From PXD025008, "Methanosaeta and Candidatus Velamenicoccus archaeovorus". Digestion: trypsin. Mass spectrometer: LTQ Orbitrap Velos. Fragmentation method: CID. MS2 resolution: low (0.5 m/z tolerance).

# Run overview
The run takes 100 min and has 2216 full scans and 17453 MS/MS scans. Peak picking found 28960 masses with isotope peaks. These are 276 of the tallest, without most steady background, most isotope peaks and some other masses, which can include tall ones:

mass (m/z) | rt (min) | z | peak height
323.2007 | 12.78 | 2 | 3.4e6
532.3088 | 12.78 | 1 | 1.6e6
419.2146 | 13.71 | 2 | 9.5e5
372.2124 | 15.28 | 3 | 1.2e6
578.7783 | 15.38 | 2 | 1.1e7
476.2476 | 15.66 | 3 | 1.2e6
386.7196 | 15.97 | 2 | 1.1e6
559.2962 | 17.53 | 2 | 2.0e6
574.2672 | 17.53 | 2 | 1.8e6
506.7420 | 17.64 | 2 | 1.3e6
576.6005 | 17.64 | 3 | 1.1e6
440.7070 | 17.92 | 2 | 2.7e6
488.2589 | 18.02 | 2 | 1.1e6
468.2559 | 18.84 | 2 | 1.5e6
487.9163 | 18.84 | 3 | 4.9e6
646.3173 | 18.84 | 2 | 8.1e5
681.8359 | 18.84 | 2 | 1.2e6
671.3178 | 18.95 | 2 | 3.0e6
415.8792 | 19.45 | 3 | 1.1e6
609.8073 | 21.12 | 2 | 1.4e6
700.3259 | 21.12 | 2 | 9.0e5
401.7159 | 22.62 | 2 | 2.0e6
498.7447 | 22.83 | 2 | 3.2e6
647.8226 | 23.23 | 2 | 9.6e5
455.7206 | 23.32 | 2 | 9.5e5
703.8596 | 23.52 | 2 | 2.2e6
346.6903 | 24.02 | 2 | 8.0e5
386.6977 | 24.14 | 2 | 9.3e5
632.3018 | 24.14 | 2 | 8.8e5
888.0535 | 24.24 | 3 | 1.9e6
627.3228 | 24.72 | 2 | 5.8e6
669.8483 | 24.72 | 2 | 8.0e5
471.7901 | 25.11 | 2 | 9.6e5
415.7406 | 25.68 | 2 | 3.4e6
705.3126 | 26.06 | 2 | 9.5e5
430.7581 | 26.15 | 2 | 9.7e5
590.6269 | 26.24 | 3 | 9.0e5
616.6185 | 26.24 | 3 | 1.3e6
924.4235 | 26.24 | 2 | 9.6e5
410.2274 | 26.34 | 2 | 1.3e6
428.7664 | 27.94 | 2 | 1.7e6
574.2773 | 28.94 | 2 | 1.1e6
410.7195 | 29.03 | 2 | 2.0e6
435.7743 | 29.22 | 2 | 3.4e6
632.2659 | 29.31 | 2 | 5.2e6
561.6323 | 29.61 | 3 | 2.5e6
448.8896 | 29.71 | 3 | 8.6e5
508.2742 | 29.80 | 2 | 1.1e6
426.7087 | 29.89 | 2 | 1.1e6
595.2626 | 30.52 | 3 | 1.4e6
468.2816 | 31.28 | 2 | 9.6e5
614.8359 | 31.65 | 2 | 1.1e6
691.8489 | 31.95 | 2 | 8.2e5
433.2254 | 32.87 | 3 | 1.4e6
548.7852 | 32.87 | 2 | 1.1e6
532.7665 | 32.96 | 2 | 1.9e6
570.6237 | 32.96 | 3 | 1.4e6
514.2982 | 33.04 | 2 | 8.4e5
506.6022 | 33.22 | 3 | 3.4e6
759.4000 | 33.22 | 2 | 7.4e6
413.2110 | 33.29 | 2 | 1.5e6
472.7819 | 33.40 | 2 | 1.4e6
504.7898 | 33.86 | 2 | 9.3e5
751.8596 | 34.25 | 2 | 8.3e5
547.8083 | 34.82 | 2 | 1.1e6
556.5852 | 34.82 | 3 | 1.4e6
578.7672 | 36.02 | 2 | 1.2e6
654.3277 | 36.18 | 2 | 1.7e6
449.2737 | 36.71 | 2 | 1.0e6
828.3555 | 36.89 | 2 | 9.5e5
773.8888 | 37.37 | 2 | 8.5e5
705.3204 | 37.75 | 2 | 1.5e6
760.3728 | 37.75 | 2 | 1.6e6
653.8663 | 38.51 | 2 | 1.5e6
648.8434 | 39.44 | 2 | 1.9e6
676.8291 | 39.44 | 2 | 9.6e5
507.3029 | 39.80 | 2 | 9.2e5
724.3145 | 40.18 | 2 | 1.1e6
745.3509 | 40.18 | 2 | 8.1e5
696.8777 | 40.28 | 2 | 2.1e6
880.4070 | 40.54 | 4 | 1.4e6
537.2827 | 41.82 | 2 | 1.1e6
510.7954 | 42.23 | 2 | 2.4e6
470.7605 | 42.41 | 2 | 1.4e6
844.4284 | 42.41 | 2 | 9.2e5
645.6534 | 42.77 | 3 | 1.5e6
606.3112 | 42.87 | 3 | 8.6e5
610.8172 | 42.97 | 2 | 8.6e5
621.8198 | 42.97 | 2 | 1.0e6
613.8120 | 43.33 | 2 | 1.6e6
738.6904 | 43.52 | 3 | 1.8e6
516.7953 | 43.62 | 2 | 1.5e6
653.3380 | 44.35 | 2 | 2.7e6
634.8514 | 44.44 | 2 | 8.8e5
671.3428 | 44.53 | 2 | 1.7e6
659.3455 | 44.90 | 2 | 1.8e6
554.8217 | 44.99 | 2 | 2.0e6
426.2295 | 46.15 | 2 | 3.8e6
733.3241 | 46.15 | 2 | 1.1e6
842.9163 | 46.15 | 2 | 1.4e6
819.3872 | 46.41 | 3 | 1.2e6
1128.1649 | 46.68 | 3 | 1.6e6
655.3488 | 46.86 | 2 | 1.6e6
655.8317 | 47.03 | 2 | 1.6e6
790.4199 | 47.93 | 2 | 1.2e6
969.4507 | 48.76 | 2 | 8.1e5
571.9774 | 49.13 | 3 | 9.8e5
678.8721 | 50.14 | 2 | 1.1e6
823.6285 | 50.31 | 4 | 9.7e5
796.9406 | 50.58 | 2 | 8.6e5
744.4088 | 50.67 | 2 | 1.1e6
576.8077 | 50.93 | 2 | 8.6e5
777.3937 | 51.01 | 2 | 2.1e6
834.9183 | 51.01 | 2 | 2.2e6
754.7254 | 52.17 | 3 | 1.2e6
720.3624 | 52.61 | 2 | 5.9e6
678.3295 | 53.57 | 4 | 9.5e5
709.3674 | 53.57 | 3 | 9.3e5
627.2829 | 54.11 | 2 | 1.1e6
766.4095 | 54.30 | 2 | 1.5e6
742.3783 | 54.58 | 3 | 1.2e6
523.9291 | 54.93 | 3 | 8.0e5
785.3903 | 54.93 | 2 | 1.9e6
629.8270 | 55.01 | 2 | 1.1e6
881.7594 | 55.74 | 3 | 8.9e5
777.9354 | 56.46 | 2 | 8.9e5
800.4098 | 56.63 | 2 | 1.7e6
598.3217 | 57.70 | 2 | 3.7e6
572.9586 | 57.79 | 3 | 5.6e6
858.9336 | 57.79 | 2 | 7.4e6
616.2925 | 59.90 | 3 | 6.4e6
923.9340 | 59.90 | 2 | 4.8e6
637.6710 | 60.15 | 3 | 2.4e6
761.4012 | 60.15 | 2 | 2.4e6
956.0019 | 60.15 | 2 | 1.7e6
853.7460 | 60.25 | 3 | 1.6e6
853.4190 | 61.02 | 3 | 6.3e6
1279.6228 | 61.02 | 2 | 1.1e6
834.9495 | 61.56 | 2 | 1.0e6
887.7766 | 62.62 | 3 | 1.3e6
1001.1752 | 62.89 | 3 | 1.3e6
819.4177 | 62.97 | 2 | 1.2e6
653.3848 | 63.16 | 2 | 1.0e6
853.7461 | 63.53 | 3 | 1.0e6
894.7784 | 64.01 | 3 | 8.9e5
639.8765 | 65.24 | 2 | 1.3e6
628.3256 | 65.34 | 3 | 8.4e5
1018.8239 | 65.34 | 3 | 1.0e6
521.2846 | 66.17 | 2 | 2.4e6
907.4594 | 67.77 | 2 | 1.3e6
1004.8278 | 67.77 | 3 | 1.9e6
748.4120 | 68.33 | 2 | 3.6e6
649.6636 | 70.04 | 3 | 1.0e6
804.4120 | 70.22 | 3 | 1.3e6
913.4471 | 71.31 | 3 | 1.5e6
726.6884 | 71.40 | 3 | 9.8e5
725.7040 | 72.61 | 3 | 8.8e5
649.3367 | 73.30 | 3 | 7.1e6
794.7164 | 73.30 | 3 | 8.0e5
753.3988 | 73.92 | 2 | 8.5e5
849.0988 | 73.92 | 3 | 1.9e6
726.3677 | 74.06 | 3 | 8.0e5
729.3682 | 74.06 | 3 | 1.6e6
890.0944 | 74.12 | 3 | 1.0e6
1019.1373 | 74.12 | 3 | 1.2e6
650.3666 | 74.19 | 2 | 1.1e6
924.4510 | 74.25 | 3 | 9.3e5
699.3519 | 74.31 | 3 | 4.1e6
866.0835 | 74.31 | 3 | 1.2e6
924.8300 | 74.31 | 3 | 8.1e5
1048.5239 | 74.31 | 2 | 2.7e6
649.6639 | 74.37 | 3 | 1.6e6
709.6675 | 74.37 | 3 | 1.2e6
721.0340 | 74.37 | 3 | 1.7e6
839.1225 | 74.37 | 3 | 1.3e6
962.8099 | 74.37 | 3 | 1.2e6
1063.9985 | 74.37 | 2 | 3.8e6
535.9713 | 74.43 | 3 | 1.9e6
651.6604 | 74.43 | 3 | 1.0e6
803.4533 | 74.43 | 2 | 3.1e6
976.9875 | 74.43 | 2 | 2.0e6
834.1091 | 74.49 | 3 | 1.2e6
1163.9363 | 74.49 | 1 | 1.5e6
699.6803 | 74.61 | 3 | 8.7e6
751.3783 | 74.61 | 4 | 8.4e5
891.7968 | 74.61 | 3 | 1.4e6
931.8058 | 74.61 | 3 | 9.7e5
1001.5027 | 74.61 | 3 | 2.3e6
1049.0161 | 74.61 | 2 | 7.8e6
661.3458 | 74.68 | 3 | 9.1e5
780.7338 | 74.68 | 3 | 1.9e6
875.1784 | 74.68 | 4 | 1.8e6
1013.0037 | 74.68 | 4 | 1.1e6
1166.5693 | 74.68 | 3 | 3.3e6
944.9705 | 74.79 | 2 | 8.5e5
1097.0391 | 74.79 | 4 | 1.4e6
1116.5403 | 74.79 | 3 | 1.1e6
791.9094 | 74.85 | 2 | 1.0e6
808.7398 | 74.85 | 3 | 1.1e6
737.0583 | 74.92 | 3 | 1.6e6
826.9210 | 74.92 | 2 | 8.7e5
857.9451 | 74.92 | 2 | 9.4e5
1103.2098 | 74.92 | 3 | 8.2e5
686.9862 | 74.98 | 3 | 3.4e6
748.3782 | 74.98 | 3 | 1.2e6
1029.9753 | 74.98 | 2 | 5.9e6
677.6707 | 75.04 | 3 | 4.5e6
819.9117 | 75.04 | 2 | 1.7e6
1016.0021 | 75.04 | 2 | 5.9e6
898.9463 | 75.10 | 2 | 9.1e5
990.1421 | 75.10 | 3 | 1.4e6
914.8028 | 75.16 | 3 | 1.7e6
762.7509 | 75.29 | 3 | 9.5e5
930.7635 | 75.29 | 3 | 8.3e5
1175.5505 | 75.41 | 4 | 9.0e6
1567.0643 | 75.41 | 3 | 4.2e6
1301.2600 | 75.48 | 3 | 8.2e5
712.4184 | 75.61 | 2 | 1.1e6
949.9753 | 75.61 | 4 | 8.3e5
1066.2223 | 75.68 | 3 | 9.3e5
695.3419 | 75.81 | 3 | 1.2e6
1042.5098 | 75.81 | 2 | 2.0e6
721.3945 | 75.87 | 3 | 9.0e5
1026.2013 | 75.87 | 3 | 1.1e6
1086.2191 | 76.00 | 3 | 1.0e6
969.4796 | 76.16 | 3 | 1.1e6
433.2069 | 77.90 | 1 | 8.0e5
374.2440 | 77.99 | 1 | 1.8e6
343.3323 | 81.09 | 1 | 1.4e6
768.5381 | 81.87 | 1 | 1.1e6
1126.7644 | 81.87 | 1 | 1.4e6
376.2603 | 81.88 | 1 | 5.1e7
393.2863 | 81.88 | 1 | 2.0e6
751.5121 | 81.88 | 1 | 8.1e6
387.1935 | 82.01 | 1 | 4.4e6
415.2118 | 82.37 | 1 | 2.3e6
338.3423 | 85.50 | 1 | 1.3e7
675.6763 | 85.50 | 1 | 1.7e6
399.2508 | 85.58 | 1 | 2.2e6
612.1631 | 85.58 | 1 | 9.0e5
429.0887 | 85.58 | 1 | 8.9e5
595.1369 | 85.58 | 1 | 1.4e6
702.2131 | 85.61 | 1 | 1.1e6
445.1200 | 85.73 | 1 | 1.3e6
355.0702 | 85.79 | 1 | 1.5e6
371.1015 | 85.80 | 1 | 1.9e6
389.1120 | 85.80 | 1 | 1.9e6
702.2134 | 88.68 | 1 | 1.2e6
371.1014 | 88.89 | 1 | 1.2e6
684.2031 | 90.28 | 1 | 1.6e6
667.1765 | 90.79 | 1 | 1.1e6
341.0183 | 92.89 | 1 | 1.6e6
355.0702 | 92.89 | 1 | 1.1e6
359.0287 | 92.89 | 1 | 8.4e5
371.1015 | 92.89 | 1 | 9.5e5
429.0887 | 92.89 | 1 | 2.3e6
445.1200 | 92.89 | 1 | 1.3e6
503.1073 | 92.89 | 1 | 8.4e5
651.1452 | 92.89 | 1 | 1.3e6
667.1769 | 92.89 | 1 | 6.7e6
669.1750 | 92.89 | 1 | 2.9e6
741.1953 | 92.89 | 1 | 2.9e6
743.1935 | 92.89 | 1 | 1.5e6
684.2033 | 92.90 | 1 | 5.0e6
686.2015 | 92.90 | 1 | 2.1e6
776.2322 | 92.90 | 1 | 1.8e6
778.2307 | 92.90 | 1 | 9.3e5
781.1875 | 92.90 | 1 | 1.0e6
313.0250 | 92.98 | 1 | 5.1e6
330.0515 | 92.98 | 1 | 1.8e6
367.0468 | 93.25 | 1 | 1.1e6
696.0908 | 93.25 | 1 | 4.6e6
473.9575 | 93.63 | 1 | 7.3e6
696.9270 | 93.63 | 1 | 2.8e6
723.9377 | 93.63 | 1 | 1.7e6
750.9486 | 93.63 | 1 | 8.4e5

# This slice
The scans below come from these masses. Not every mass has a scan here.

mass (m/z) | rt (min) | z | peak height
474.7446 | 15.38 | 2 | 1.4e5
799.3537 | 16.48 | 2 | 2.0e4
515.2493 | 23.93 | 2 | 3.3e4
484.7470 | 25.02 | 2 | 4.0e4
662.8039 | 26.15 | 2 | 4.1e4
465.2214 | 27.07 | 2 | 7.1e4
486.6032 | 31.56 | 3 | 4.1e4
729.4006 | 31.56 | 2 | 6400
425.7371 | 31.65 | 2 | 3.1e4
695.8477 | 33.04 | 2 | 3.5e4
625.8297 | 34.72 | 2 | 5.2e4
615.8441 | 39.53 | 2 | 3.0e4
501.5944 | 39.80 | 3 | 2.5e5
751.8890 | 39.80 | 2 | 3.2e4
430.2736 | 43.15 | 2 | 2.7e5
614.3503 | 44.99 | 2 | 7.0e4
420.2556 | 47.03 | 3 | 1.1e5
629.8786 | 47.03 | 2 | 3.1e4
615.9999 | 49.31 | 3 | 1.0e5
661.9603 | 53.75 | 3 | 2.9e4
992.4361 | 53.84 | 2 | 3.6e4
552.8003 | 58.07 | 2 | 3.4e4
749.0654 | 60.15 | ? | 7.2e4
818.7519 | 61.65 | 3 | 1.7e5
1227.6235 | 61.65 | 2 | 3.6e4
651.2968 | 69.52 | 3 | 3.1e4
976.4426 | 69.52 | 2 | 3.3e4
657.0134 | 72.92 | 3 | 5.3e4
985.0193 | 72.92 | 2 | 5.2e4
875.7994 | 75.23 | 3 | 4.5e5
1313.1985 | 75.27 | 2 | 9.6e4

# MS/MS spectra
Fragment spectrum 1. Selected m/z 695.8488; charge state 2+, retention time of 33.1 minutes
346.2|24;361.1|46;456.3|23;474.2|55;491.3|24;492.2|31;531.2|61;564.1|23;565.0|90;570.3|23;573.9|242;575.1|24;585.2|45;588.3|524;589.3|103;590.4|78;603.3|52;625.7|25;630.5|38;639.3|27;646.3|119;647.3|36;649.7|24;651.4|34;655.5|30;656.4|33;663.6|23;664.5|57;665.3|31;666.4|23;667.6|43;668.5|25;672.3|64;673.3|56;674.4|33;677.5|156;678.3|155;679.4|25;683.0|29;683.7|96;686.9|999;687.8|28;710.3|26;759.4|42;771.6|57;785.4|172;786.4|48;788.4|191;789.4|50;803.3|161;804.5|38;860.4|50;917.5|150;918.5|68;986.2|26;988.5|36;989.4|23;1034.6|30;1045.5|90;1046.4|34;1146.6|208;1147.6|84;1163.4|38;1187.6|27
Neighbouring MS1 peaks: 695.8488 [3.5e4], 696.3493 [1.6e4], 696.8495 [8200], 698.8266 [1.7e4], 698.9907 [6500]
Interpreted peaks:
  346.2 b3
  456.3 b5-H2O
  491.3 y5
  565.0 y12-H2O++
  570.3 y6-H2O
  573.9 y12++
  585.2 b6-H2O
  588.3 y6
  589.3 y6 isotope
  603.3 b6
  639.3 y13++
  672.3 b7-H2O
  686.9 prec-H2O++
  785.4 b8-H2O
  786.4 b8-H2O isotope
  788.4 y8
  789.4 y8 isotope
  803.3 b8
  804.5 b8 isotope
  917.5 y9
  918.5 y9 isotope
  988.5 y10
  989.4 y10 isotope
  1045.5 y11
  1046.4 y11 isotope
  1146.6 y12
  1147.6 y12 isotope
  1187.6 b12
Leading candidate: IMTGAESLPGTEGK
Estimated confidence: 0.99
Also possible: none in contention

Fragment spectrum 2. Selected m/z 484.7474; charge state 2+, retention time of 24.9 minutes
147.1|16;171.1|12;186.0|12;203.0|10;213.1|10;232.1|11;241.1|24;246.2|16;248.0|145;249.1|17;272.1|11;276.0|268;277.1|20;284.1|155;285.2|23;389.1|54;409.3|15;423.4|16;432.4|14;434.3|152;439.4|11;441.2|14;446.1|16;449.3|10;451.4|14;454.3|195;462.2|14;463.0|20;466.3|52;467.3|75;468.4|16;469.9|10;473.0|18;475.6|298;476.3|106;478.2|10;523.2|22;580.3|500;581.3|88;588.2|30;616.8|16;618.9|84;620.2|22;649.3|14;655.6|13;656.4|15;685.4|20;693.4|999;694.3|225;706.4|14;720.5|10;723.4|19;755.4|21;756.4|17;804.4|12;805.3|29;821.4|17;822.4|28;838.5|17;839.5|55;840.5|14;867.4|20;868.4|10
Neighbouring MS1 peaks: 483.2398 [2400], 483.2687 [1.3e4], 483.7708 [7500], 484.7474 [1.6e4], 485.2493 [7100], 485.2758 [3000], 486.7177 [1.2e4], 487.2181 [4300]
Interpreted peaks:
  248.0 a2
  276.0 b2
  389.1 b3
  434.3 y7++
  475.6 prec-H2O++
  523.2 y4
  580.3 y5
  581.3 y5 isotope
  693.4 y6
  694.3 y6 isotope
  805.3 b7-NH3
  822.4 b7
  867.4 y7
  868.4 y7 isotope
Leading candidate: TC[+71.0371]IGNYVK
Estimated confidence: 0.99
Also possible: none in contention

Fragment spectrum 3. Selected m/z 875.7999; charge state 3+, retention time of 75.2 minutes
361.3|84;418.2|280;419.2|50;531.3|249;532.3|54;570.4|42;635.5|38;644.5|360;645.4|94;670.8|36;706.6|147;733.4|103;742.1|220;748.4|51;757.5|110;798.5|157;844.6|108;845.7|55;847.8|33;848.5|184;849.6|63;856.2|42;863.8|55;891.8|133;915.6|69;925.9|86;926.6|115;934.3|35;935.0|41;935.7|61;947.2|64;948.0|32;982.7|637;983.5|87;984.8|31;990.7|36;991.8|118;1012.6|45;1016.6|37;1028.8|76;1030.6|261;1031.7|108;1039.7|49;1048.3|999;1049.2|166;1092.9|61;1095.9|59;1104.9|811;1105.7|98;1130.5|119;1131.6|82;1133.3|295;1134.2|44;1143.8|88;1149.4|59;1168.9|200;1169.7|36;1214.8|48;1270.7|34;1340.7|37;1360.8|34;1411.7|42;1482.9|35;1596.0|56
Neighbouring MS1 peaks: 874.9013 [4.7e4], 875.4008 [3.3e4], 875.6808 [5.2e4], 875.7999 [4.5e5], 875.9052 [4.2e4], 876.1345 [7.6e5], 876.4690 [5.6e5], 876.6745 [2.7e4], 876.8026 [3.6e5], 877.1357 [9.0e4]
Interpreted peaks:
  361.3 y3
  418.2 y4
  419.2 y4 isotope
  531.3 y5
  532.3 y5 isotope
  570.4 b5
  644.5 y6
  645.4 y6 isotope
  670.8 b12++
  706.6 b13++
  733.4 b6
  742.1 b14++
  748.4 y15++
  757.5 y7
  798.5 b15++
  844.6 y8
  845.7 y8 isotope
  848.5 b7
  849.6 b7 isotope
  856.2 b16++
  891.8 b17++
  915.6 y9
  935.0 b18++
  947.2 y19++
  982.7 b19-H2O++
  991.8 b19++
  1012.6 y10-H2O
  1016.6 b9
  1028.8 y20++
  1030.6 y10
  1031.7 y10 isotope
  1048.3 b20++
  1092.9 y21++
  1104.9 b21++
  1130.5 b10
  1131.6 b10 isotope
  1133.3 b22++
  1143.8 y11
  1149.4 y22++
  1168.9 b23++
  1214.8 y12
  1340.7 b12
  1411.7 b13
  1482.9 b14
  1596.0 b15
Leading candidate: TQVLQYDPANPLAAIDASLIIGADR
Estimated confidence: 0.99
Also possible: none in contention

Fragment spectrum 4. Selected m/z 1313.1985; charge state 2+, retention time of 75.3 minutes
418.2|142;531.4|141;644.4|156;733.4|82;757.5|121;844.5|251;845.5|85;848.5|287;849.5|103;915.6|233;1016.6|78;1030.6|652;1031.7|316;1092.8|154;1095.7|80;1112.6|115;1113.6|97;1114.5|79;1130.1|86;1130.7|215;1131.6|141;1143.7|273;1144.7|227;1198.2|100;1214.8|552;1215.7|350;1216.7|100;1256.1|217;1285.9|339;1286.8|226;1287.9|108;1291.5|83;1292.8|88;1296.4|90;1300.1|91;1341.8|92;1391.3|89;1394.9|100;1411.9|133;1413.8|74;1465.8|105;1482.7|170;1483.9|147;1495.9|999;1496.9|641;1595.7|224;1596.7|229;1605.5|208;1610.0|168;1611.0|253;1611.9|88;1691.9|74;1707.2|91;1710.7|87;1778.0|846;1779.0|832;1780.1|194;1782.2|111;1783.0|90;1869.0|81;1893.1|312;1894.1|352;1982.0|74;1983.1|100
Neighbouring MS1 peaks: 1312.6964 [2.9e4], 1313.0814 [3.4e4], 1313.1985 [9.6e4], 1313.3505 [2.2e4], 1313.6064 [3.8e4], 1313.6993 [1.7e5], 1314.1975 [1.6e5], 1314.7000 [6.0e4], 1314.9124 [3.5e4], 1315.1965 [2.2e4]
The same neutral mass as scan 3, at another charge and at about the same time. The peaks in common include that scan's y6, y7, y8, y9, y10, y11, y12 and y21++.
Interpreted peaks:
  418.2 y4
  531.4 y5
  644.4 y6
  733.4 b6
  757.5 y7
  844.5 y8
  845.5 y8 isotope
  848.5 b7
  849.5 b7 isotope
  915.6 y9
  1016.6 b9
  1030.6 y10
  1031.7 y10 isotope
  1092.8 y21++
  1112.6 b10-H2O
  1130.7 b10
  1131.6 b10 isotope
  1143.7 y11
  1144.7 y11 isotope
  1214.8 y12
  1215.7 y12 isotope
  1285.9 y13
  1286.8 y13 isotope
  1411.9 b13
  1465.8 b14-NH3
  1482.7 b14
  1483.9 b14 isotope
  1495.9 y15
  1496.9 y15 isotope
  1595.7 b15
  1596.7 b15 isotope
  1610.0 y16
  1710.7 b16
  1778.0 y18
  1779.0 y18 isotope
  1782.2 b17
  1783.0 b17 isotope
  1869.0 b18
  1893.1 y19
  1894.1 y19 isotope
  1982.0 b19
  1983.1 b19 isotope
Leading candidate: TQVLQYDPANPLAAIDASLIIGADR
Estimated confidence: 0.99
Also possible: none in contention

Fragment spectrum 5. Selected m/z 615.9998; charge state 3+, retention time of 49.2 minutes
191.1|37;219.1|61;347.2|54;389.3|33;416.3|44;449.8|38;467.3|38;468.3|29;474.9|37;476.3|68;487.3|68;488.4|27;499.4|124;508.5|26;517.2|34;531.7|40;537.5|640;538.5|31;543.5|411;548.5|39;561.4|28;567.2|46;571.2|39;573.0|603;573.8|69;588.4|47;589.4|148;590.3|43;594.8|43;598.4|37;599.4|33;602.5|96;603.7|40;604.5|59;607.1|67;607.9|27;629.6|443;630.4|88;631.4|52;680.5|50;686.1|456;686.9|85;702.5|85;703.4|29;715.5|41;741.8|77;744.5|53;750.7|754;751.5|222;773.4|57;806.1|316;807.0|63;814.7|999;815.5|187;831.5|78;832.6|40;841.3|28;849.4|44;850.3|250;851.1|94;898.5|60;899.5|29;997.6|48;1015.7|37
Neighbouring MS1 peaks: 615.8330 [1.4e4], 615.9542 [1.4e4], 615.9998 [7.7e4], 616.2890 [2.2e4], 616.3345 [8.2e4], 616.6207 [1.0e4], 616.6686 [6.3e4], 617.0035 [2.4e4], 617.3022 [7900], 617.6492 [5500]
Interpreted peaks:
  191.1 a2
  219.1 b2
  347.2 b3
  476.3 b4
  499.4 b9-H2O++
  537.5 y9++
  543.5 y14+++
  573.0 y10++
  589.4 b5
  590.3 b5 isotope
  629.6 y11++
  686.1 y12++
  702.5 b6
  703.4 b6 isotope
  744.5 y6
  750.7 y13++
  814.7 y14++
  831.5 y7
  832.6 y7 isotope
  850.3 y15++
  1015.7 b9
Leading candidate: FAQELIANQSLYIAHK
Estimated confidence: 0.99
Also possible: none in contention

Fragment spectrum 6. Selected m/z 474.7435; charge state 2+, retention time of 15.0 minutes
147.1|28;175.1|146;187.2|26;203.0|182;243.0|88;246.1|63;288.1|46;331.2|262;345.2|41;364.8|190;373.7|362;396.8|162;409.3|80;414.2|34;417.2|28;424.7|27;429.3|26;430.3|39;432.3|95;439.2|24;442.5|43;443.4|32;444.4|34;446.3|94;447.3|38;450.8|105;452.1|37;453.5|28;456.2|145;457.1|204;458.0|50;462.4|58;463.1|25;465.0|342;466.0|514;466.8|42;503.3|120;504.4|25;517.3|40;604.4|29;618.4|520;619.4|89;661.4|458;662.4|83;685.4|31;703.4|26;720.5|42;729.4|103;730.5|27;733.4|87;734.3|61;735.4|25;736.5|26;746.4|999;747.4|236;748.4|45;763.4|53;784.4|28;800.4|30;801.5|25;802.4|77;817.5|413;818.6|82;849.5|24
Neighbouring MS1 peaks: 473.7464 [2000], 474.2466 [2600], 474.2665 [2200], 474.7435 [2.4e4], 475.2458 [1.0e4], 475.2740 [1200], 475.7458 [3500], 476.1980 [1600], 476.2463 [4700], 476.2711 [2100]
Interpreted peaks:
  147.1 y1
  175.1 a2
  203.0 b2
  246.1 y2
  331.2 b3
  345.2 y3
  364.8 y7-H2O++
  373.7 y7++
  409.3 y8++
  414.2 y4-H2O
  432.3 y4
  446.3 b4
  447.3 b4 isotope
  466.0 prec-H2O++
  503.3 y5
  504.4 y5 isotope
  517.3 b5
  618.4 y6
  619.4 y6 isotope
  685.4 b7-H2O
  703.4 b7
  729.4 y7-NH3
  730.5 y7-NH3 isotope
  746.4 y7
  747.4 y7 isotope
  784.4 b8-H2O
  800.4 y8-NH3
  802.4 b8
  817.5 y8
  818.6 y8 isotope
Leading candidate: MAQDASVVK
Estimated confidence: 0.99
Also possible: none in contention

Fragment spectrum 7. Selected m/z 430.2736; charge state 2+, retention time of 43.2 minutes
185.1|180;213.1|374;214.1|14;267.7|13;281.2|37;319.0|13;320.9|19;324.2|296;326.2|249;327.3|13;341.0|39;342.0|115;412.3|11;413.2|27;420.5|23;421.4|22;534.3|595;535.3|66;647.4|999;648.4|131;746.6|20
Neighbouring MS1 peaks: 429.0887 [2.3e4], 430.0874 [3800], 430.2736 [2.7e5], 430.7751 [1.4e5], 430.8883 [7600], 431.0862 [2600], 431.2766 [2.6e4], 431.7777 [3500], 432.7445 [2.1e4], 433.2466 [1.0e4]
Interpreted peaks:
  185.1 a2
  213.1 b2
  324.2 y5++
  326.2 b3
  534.3 y4
  535.3 y4 isotope
  647.4 y5
  648.4 y5 isotope
  746.6 y6
Leading candidate: IVLPYVR
Estimated confidence: 0.98
Also possible: none in contention

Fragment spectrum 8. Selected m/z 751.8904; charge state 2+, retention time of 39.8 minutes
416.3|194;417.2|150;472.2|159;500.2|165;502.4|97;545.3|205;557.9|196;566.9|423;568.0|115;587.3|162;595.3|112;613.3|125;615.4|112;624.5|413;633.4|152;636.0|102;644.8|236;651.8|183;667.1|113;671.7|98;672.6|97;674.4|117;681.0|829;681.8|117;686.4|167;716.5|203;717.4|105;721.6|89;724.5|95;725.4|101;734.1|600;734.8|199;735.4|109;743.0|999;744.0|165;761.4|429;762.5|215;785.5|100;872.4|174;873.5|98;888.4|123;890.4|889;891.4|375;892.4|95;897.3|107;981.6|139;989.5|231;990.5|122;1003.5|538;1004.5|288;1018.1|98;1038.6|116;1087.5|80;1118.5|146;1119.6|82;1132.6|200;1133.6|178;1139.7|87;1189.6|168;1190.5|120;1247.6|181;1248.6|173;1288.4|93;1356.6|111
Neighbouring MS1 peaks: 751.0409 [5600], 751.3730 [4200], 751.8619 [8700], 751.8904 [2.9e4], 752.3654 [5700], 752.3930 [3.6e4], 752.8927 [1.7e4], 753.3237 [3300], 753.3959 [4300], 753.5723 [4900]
Interpreted peaks:
  416.3 y3
  472.2 a5
  500.2 b5
  502.4 y8++
  545.3 y4
  566.9 y9++
  595.3 b6-H2O
  613.3 b6
  624.5 y10++
  674.4 y5
  681.0 y11++
  716.5 y12++
  743.0 prec-H2O++
  761.4 y6
  762.5 y6 isotope
  872.4 y7-H2O
  890.4 y7
  891.4 y7 isotope
  1003.5 y8
  1004.5 y8 isotope
  1087.5 b10
  1132.6 y9
  1133.6 y9 isotope
  1247.6 y10
  1248.6 y10 isotope
  1356.6 b12
Leading candidate: AALDEIESEEIRK
Estimated confidence: 0.99
Also possible: none in contention

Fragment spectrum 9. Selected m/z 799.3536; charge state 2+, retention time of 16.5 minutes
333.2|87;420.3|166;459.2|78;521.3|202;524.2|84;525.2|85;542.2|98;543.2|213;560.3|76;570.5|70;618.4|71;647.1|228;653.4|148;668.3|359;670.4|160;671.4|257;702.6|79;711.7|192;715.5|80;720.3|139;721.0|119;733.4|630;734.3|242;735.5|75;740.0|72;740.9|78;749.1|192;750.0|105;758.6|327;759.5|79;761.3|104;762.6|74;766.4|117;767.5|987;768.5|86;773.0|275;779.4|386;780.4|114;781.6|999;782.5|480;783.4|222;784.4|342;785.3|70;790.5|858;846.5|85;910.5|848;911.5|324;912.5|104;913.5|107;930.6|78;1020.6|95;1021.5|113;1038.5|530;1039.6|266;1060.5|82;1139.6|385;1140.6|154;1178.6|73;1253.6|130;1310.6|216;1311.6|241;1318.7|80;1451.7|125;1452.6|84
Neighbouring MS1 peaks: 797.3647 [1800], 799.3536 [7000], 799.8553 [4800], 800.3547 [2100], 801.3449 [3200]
Interpreted peaks:
  333.2 y3
  420.3 y4
  459.2 b5
  521.3 y5
  542.2 b6-H2O
  543.2 b6-NH3
  560.3 b6
  570.5 y10++
  618.4 y11-H2O++
  668.3 y6
  671.4 b7-NH3
  720.3 y13++
  740.0 y14-H2O++
  749.1 y14++
  784.4 b8-NH3
  785.3 b8-NH3 isotope
  790.5 prec-H2O++
  910.5 y8
  911.5 y8 isotope
  930.6 b9
  1021.5 y9-NH3
  1038.5 y9
  1039.6 y9 isotope
  1060.5 b10-NH3
  1139.6 y10
  1140.6 y10 isotope
  1178.6 b11
  1253.6 y11
  1310.6 y12
  1318.7 b13-H2O
  1451.7 b14
  1452.6 b14 isotope
Leading candidate: TGEGNTQIEM[+15.9949]TSADK
Estimated confidence: 0.99
Also possible: none in contention

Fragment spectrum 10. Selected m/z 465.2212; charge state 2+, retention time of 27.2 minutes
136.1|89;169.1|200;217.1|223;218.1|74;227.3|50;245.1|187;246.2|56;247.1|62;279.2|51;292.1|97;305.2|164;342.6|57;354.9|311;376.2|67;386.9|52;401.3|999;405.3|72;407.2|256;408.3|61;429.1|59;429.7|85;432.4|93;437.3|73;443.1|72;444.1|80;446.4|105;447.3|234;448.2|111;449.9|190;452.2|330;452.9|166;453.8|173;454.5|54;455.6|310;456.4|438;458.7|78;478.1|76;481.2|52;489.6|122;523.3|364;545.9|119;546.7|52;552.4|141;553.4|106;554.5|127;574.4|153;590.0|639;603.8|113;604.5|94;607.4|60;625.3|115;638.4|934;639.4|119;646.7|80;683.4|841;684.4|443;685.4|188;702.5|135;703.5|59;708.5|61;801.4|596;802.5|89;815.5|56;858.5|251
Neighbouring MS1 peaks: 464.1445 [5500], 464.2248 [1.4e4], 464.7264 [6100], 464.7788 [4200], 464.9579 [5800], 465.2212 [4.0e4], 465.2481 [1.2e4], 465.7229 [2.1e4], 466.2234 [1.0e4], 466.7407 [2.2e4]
Interpreted peaks:
  136.1 immonium Y
  292.1 b3
  305.2 y3
  401.3 y7++
  407.2 b4
  408.3 b4 isotope
  429.7 y8++
  452.2 y4
  456.4 prec-H2O++
  478.1 b5
  523.3 y5
  607.4 b6-H2O
  625.3 b6
  638.4 y6
  639.4 y6 isotope
  801.4 y7
  802.5 y7 isotope
  858.5 y8
Leading candidate: AGYDAFSAK
Estimated confidence: 0.99
Also possible: none in contention

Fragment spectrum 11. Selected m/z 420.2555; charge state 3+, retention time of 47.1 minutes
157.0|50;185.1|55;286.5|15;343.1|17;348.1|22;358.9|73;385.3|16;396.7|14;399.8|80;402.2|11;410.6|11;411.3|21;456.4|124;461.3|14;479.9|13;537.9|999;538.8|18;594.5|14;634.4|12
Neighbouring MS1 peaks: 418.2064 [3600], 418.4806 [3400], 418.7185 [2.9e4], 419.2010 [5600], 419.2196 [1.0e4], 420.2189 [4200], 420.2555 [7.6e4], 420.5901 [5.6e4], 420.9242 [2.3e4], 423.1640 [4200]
Interpreted peaks:
  185.1 b2
  348.1 b3
  358.9 y9+++
  399.8 y7++
  456.4 y8++
  537.9 y9++
Leading candidate: ALYLILPGKDR
Estimated confidence: 0.99
Also possible: none in contention

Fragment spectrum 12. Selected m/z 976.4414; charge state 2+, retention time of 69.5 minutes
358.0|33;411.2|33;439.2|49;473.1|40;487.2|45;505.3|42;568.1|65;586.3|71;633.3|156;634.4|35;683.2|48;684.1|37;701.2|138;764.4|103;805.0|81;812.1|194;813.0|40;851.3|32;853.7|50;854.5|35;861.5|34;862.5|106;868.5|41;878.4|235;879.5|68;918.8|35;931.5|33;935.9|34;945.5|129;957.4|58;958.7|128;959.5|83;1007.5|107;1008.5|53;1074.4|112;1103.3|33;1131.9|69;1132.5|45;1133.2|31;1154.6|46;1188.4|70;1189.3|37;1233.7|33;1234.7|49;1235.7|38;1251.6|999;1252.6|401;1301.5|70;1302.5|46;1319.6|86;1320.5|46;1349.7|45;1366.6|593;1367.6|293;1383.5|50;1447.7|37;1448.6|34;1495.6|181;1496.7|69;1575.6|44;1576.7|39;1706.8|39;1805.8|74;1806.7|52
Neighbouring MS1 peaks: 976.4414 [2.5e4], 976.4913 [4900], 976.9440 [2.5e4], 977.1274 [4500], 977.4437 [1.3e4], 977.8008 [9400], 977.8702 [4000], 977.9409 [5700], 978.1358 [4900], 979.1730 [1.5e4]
Interpreted peaks:
  439.2 b4-H2O
  487.2 y4-H2O
  505.3 y4
  586.3 b5
  633.3 y6
  634.4 y6 isotope
  683.2 b6-H2O
  701.2 b6
  764.4 y7
  805.0 y14++
  861.5 y8-NH3
  862.5 y15++
  878.4 y8
  879.5 y8 isotope
  945.5 b8
  1007.5 y9
  1008.5 y9 isotope
  1074.4 b9
  1154.6 y10
  1188.4 b10
  1189.3 b10 isotope
  1251.6 y11
  1252.6 y11 isotope
  1301.5 b11-H2O
  1319.6 b11
  1320.5 b11 isotope
  1349.7 y12-NH3
  1366.6 y12
  1367.6 y12 isotope
  1447.7 b13
  1448.6 b13 isotope
  1495.6 y13
  1496.7 y13 isotope
  1575.6 b14
  1576.7 b14 isotope
Leading candidate: EVDLEDPFENMGAQMVK
Estimated confidence: 0.99
Also possible: none in contention

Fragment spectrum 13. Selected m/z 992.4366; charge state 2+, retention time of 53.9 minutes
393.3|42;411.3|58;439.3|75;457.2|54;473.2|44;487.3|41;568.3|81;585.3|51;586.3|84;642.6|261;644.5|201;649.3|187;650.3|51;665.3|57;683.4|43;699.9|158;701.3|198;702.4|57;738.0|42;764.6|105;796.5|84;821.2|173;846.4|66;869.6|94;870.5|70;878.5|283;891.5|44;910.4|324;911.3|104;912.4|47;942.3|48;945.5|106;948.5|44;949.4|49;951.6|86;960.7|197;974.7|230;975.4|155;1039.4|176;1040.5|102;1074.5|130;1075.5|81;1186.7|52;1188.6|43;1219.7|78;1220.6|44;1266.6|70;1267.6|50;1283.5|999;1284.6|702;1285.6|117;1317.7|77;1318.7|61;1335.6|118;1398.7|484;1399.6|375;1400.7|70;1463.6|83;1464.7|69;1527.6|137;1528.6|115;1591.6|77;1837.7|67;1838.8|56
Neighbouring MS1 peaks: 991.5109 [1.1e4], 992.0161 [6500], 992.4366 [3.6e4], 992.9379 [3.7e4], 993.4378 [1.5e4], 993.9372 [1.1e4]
Compared with scan 12, the neutral mass is about 31.99 Da heavier. Shared peaks include that scan's b5, b6, b8, b9 and b10. Shifted by that mass: that scan's y7 to 796.5, y8 to 910.4, y9 to 1039.4, y11 to 1283.5, y12 to 1398.7.
Interpreted peaks:
  393.3 y3
  439.3 b4-H2O
  457.2 b4
  568.3 b5-H2O
  586.3 b5
  642.6 y11++
  649.3 y6
  650.3 y6 isotope
  683.4 b6-H2O
  699.9 y12++
  701.3 b6
  702.4 b6 isotope
  764.6 y13++
  796.5 y7
  821.2 y14++
  878.5 y15++
  910.4 y8
  911.3 y8 isotope
  945.5 b8
  1039.4 y9
  1040.5 y9 isotope
  1074.5 b9
  1075.5 b9 isotope
  1188.6 b10
  1266.6 y11-NH3
  1267.6 y11-NH3 isotope
  1283.5 y11
  1284.6 y11 isotope
  1317.7 b11-H2O
  1335.6 b11
  1398.7 y12
  1399.6 y12 isotope
  1463.6 b13
  1464.7 b13 isotope
  1527.6 y13
  1528.6 y13 isotope
  1591.6 b14
  1837.7 b16
  1838.8 b16 isotope
Leading candidate: EVDLEDPFENM[+15.9949]GAQM[+15.9949]VK
Estimated confidence: 0.99
Also possible: none in contention

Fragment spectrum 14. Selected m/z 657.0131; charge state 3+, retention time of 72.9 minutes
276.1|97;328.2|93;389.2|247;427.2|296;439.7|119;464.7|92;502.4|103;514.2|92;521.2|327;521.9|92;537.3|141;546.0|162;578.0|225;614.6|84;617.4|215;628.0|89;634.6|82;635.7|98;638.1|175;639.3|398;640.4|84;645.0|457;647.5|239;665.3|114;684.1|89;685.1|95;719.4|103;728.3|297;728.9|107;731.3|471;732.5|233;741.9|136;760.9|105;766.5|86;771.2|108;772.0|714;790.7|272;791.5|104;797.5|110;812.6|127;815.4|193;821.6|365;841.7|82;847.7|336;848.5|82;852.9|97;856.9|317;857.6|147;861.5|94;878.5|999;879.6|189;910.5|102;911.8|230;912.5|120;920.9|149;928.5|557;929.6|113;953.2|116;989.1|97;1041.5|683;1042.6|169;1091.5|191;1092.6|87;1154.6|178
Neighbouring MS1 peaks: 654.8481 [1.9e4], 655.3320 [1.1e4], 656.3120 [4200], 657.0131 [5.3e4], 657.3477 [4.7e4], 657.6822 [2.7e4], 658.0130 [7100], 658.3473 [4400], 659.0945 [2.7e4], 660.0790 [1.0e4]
Interpreted peaks:
  276.1 y2
  328.2 b4
  389.2 y3
  427.2 b5
  439.7 y7++
  464.7 b10++
  502.4 y4
  514.2 b6
  521.2 y8++
  537.3 b11-H2O++
  578.0 y9++
  617.4 y5
  634.6 y10++
  685.1 y11++
  728.3 y12++
  731.3 y6
  732.5 y6 isotope
  772.0 y13++
  815.4 b9
  821.6 y14++
  847.7 b16++
  856.9 y15++
  878.5 y7
  879.6 y7 isotope
  920.9 y16++
  928.5 b10
  929.6 b10 isotope
  1041.5 y8
  1042.6 y8 isotope
  1091.5 b11
  1092.6 b11 isotope
  1154.6 y9
Leading candidate: GAQAVSSTLLYFNDIIEK
Estimated confidence: 0.99
Also possible: none in contention

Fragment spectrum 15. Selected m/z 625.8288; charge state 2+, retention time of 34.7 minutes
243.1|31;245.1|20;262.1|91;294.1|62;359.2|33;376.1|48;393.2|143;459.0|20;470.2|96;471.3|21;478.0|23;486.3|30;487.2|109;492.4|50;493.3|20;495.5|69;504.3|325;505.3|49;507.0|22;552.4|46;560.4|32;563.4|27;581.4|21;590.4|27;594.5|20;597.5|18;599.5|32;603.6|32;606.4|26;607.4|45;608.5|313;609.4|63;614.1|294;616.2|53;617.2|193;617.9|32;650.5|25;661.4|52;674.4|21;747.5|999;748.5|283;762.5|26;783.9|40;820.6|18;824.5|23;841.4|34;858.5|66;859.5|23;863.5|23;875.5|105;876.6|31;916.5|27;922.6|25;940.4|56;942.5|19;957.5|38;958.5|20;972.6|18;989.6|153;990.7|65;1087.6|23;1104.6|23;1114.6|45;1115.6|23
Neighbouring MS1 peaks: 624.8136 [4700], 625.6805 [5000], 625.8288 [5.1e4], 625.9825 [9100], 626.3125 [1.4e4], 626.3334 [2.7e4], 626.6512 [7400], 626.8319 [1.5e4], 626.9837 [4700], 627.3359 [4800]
Interpreted peaks:
  245.1 b2-NH3
  262.1 b2
  294.1 y2
  359.2 b3-NH3
  376.1 b3
  393.2 y3
  487.2 b4-NH3
  492.4 y4
  493.3 y4 isotope
  504.3 b4
  505.3 b4 isotope
  552.4 y10++
  563.4 y5
  617.2 prec-H2O++
  650.5 y6
  747.5 y7
  748.5 y7 isotope
  841.4 b8-NH3
  875.5 y8
  876.6 y8 isotope
  940.4 b9-NH3
  957.5 b9
  958.5 b9 isotope
  989.6 y9
  990.7 y9 isotope
  1087.6 b10-NH3
  1104.6 b10
Leading candidate: FNNQPSAVVFK
Estimated confidence: 0.99
Also possible: none in contention

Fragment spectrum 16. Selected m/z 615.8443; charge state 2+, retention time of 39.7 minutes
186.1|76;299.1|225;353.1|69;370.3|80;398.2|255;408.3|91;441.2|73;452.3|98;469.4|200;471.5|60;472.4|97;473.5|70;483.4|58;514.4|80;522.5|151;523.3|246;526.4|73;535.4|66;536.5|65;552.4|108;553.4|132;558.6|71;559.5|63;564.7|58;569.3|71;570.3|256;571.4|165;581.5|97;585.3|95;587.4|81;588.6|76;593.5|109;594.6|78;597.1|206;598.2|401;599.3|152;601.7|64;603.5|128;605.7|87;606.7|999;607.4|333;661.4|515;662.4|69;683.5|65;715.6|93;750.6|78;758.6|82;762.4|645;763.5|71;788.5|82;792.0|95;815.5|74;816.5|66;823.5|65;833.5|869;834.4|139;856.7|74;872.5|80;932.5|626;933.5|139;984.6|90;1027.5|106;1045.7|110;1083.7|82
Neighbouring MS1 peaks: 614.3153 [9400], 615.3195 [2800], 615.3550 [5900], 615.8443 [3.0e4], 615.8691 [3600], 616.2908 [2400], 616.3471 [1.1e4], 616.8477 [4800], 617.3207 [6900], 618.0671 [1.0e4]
Interpreted peaks:
  299.1 b3
  370.3 a4
  398.2 b4
  408.3 y4
  441.2 a5
  452.3 b5-NH3
  469.4 b5
  523.3 y11++
  552.4 b6-H2O
  553.4 b6-NH3
  570.3 b6
  606.7 prec-H2O++
  661.4 y7
  662.4 y7 isotope
  762.4 y8
  763.5 y8 isotope
  815.5 y9-H2O
  823.5 b9
  833.5 y9
  834.4 y9 isotope
  932.5 y10
  933.5 y10 isotope
  1027.5 b11
  1045.7 y11
Leading candidate: ANIVATPGVGFGK
Estimated confidence: 0.99
Also possible: none in contention

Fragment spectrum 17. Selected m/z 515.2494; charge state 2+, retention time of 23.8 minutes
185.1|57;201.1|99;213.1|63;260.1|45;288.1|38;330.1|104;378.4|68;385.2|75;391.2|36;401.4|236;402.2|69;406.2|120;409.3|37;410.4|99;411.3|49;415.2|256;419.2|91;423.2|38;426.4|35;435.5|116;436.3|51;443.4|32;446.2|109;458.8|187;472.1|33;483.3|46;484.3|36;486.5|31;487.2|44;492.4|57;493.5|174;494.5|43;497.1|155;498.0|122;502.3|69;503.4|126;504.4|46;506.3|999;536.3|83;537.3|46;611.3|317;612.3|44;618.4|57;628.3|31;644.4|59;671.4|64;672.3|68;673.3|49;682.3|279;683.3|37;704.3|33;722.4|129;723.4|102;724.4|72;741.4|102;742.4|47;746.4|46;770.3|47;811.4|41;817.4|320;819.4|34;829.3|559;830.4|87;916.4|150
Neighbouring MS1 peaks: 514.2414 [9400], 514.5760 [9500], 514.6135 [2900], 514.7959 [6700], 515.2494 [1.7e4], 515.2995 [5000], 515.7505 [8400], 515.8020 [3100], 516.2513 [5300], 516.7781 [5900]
Interpreted peaks:
  201.1 b2
  330.1 b3-H2O
  391.2 a4
  406.2 y3-NH3 or y7-H2O++
  415.2 y7++
  419.2 b4
  423.2 y3
  458.8 y8++
  502.3 b5-H2O
  506.3 prec-H2O++
  611.3 y5
  612.3 y5 isotope
  682.3 y6
  683.3 y6 isotope
  811.4 y7-H2O
  829.3 y7
  830.4 y7 isotope
  916.4 y8
Leading candidate: ISFATSM[+15.9949]EK
Estimated confidence: 0.98
Also possible: none in contention

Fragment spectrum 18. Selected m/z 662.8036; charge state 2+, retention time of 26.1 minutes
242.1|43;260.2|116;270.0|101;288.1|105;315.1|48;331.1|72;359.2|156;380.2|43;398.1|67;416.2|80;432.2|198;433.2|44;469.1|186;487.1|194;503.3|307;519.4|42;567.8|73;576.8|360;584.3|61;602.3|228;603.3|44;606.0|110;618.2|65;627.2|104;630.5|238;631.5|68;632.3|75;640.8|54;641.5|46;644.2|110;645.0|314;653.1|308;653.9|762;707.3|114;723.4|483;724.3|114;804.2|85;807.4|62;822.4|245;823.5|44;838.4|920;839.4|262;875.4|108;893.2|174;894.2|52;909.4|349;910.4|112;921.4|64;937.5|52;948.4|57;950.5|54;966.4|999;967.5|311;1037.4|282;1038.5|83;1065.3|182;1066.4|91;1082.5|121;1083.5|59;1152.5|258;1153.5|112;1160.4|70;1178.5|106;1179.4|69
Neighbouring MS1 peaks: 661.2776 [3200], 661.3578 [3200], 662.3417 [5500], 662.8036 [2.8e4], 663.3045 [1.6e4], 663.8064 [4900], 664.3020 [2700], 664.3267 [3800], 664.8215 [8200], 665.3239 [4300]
Interpreted peaks:
  242.1 y2-H2O
  260.2 y2
  270.0 b3-H2O
  288.1 b3
  331.1 a4
  359.2 b4
  398.1 b5-H2O
  416.2 b5
  432.2 y4
  433.2 y4 isotope
  469.1 b6-H2O
  487.1 b6
  503.3 y5
  519.4 y11++
  567.8 y12-H2O++
  576.8 y12++
  584.3 b7-H2O
  602.3 b7
  603.3 b7 isotope
  618.2 y13-H2O++
  627.2 y13++
  653.9 prec-H2O++
  723.4 y7
  724.3 y7 isotope
  804.2 b9-H2O
  822.4 b9
  823.5 b9 isotope
  838.4 y8
  839.4 y8 isotope
  875.4 b10-H2O
  893.2 b10
  894.2 b10 isotope
  909.4 y9
  910.4 y9 isotope
  948.4 y10-H2O
  950.5 b11
  966.4 y10
  967.5 y10 isotope
  1037.4 y11
  1038.5 y11 isotope
  1065.3 b12
  1066.4 b12 isotope
  1152.5 y12
  1153.5 y12 isotope
  1160.4 b13-H2O
  1178.5 b13
  1179.4 b13 isotope
Leading candidate: ATDAGADGYAGDIK
Estimated confidence: 0.99
Also possible: none in contention

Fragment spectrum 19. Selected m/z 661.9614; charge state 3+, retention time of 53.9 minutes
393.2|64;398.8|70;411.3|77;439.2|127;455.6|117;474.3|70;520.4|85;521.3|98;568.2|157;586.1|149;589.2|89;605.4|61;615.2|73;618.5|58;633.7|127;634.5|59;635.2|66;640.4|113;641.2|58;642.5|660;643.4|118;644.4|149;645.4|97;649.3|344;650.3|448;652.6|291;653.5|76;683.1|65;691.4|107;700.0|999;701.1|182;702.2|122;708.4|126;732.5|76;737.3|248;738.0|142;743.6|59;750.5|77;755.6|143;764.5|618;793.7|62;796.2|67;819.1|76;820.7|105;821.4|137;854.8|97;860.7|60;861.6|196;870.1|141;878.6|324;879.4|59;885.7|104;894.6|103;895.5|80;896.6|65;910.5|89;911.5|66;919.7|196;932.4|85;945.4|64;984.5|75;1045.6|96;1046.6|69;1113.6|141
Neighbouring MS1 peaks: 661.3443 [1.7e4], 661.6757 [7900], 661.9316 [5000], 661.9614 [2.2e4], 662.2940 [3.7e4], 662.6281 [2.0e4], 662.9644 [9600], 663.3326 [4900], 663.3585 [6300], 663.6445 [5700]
The same neutral mass as scan 13, at another charge and at about the same time. Recurring here: that scan's b8, y3, y6, y11++, y12++, y13++, y14++ and y15++.
Interpreted peaks:
  393.2 y3
  455.6 y8++
  520.4 y9++
  521.3 y4
  586.1 b5
  642.5 y11++
  649.3 y6
  683.1 b6-H2O
  700.0 y12++
  764.5 y13++
  820.7 y14++
  860.7 b15-H2O++
  878.6 y15++
  910.5 b16-H2O++ or y8
  945.4 b8
Leading candidate: EVDLEDPFENM[+15.9949]GAQM[+15.9949]VK
Estimated confidence: 0.99
Also possible: none in contention

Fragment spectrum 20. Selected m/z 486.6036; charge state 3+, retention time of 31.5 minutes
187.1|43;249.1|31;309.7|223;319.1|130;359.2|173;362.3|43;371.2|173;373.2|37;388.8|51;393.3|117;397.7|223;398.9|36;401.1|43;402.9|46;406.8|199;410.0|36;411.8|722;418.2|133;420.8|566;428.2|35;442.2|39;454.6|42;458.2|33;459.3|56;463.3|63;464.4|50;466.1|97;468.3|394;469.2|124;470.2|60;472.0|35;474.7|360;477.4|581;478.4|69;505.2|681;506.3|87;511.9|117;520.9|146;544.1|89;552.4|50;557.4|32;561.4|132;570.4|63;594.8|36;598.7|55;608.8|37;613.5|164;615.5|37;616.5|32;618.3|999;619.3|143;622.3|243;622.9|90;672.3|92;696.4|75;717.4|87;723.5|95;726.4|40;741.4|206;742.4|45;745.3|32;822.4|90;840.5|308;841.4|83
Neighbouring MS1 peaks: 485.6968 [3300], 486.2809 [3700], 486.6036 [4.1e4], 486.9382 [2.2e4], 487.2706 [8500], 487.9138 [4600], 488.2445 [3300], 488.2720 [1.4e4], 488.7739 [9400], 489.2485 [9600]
Interpreted peaks:
  187.1 a2
  309.7 y6++
  319.1 y3
  359.2 y7++
  371.2 b3 or b7++
  411.8 b8-H2O++
  418.2 y4
  420.8 b8++
  468.3 b4
  469.2 b4 isotope
  477.4 b9++
  505.2 y5
  506.3 y5 isotope
  511.9 b10-H2O++
  520.9 b10++
  544.1 y11++
  561.4 b11-H2O++
  570.4 b11++
  613.5 y12-H2O++
  618.3 y6
  619.3 y6 isotope
  622.3 b6-H2O or y12++
  717.4 y7
  741.4 b7
  742.4 b7 isotope
  822.4 b8-H2O
  840.5 b8
  841.4 b8 isotope
Leading candidate: TIRPDGTVISVGDK
Estimated confidence: 0.99
Also possible: none in contention

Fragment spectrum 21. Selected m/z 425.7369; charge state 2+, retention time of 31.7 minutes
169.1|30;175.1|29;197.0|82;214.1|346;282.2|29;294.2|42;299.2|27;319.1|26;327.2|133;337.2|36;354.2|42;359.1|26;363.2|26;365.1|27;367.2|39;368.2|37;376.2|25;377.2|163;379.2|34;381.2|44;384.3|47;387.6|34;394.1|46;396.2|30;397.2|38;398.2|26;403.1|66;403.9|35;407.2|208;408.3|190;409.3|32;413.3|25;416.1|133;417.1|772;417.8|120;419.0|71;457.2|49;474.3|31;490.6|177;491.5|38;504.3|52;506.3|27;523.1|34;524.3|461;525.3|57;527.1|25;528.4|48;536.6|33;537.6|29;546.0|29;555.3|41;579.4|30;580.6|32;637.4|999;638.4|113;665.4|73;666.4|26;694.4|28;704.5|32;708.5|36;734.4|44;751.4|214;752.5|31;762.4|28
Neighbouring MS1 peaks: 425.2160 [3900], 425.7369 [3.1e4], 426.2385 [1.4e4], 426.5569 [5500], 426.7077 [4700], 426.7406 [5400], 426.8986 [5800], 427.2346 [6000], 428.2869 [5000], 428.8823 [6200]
Interpreted peaks:
  197.0 b2-NH3
  214.1 b2
  299.2 a3
  327.2 b3
  377.2 y3
  417.1 prec-H2O++
  457.2 b4-NH3
  474.3 b4
  506.3 y4-H2O
  524.3 y4
  525.3 y4 isotope
  637.4 y5
  638.4 y5 isotope
  704.5 b6
  734.4 y6-NH3
  751.4 y6
  752.5 y6 isotope
Leading candidate: VNIFTEK
Estimated confidence: 0.99
Also possible: none in contention

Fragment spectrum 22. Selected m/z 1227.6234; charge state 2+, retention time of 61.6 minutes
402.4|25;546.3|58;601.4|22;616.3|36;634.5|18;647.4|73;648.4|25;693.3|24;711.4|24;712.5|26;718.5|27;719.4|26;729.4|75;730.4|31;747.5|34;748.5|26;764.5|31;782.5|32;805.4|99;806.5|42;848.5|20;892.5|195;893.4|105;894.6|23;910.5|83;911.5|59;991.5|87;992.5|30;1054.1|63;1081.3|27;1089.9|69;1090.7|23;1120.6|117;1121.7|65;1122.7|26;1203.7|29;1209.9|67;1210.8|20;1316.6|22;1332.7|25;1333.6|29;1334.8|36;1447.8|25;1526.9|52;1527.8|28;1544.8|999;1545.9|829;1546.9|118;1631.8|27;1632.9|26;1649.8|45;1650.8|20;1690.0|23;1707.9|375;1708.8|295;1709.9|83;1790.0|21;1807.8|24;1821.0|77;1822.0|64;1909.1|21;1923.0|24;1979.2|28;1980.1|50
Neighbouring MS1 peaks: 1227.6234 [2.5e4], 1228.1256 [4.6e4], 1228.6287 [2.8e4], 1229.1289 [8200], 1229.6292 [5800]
Interpreted peaks:
  402.4 y4
  546.3 y6
  616.3 b6-H2O
  634.5 b6
  647.4 y7
  648.4 y7 isotope
  718.5 y8
  729.4 b7-H2O
  747.5 b7
  805.4 y9
  806.5 y9 isotope
  892.5 b8-H2O
  910.5 b8
  911.5 b8 isotope
  991.5 y11
  992.5 y11 isotope
  1054.1 y21++
  1120.6 y12
  1121.7 y12 isotope
  1203.7 b11-H2O
  1316.6 b12-H2O
  1332.7 y14
  1334.8 b12
  1447.8 y15
  1526.9 y16-H2O
  1544.8 y16
  1545.9 y16 isotope
  1631.8 b15-H2O
  1649.8 b15
  1650.8 b15 isotope
  1707.9 y17
  1708.8 y17 isotope
  1790.0 b17-H2O
  1807.8 b17
  1821.0 y18
  1822.0 y18 isotope
  1909.1 b18
  1979.2 y20
Leading candidate: YLAQGTLYPDVIESVSATGSPSAK
Estimated confidence: 0.99
Also possible: none in contention

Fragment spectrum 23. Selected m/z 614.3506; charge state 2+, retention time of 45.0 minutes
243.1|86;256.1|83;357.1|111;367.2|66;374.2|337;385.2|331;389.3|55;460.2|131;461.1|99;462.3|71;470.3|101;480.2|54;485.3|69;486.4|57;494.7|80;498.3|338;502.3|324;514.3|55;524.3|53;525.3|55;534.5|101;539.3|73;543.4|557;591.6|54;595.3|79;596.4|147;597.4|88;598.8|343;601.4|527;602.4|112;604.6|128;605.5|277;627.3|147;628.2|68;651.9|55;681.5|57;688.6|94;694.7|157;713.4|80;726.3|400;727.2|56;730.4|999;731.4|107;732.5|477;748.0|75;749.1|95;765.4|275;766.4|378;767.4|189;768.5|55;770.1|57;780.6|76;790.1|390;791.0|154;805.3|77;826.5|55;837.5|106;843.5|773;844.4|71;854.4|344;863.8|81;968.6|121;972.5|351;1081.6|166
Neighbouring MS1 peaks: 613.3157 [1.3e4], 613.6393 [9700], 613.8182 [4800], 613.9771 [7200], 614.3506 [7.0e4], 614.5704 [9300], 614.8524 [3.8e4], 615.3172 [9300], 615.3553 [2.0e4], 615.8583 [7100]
Interpreted peaks:
  256.1 b3
  357.1 a4 or y3-NH3
  367.2 b4-H2O
  374.2 y3
  385.2 b4
  470.3 a5
  480.2 b5-H2O
  498.3 b5
  502.3 y4
  543.4 y9++
  601.4 y5
  602.4 y5 isotope
  605.5 prec-H2O++
  627.3 b6
  628.2 b6 isotope
  713.4 y6-NH3
  726.3 b7
  727.2 b7 isotope
  730.4 y6
  731.4 y6 isotope
  837.5 b8-NH3
  843.5 y7
  844.4 y7 isotope
  854.4 b8
  968.6 b9
  972.5 y8
  1081.6 b10
Leading candidate: AALEIEVQNLK
Estimated confidence: 0.99
Also possible: none in contention

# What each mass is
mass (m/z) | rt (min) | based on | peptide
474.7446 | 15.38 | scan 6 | MAQDASVVK
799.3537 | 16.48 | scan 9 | TGEGNTQIEM[+15.9949]TSADK
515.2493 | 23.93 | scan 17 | ISFATSM[+15.9949]EK
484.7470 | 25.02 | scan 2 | TC[+71.0371]IGNYVK
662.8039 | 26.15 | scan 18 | ATDAGADGYAGDIK
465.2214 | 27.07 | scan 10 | AGYDAFSAK
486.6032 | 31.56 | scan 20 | TIRPDGTVISVGDK
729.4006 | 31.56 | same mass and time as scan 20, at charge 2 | TIRPDGTVISVGDK
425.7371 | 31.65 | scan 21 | VNIFTEK
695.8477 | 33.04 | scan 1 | IMTGAESLPGTEGK
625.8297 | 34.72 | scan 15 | FNNQPSAVVFK
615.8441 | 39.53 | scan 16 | ANIVATPGVGFGK
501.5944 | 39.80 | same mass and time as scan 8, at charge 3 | AALDEIESEEIRK
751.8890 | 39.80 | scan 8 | AALDEIESEEIRK
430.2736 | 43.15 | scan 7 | IVLPYVR
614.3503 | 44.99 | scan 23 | AALEIEVQNLK
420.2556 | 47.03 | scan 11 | ALYLILPGKDR
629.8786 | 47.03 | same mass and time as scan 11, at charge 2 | ALYLILPGKDR
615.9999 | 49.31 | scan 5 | FAQELIANQSLYIAHK
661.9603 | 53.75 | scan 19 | EVDLEDPFENM[+15.9949]GAQM[+15.9949]VK
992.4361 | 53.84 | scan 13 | EVDLEDPFENM[+15.9949]GAQM[+15.9949]VK
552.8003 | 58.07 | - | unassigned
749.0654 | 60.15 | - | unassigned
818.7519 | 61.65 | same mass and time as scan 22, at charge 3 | YLAQGTLYPDVIESVSATGSPSAK
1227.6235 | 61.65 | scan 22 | YLAQGTLYPDVIESVSATGSPSAK
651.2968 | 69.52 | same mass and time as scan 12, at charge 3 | EVDLEDPFENMGAQMVK
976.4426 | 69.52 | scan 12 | EVDLEDPFENMGAQMVK
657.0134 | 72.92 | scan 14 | GAQAVSSTLLYFNDIIEK
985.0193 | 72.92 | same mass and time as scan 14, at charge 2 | GAQAVSSTLLYFNDIIEK
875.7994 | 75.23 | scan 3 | TQVLQYDPANPLAAIDASLIIGADR
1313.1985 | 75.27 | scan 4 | TQVLQYDPANPLAAIDASLIIGADR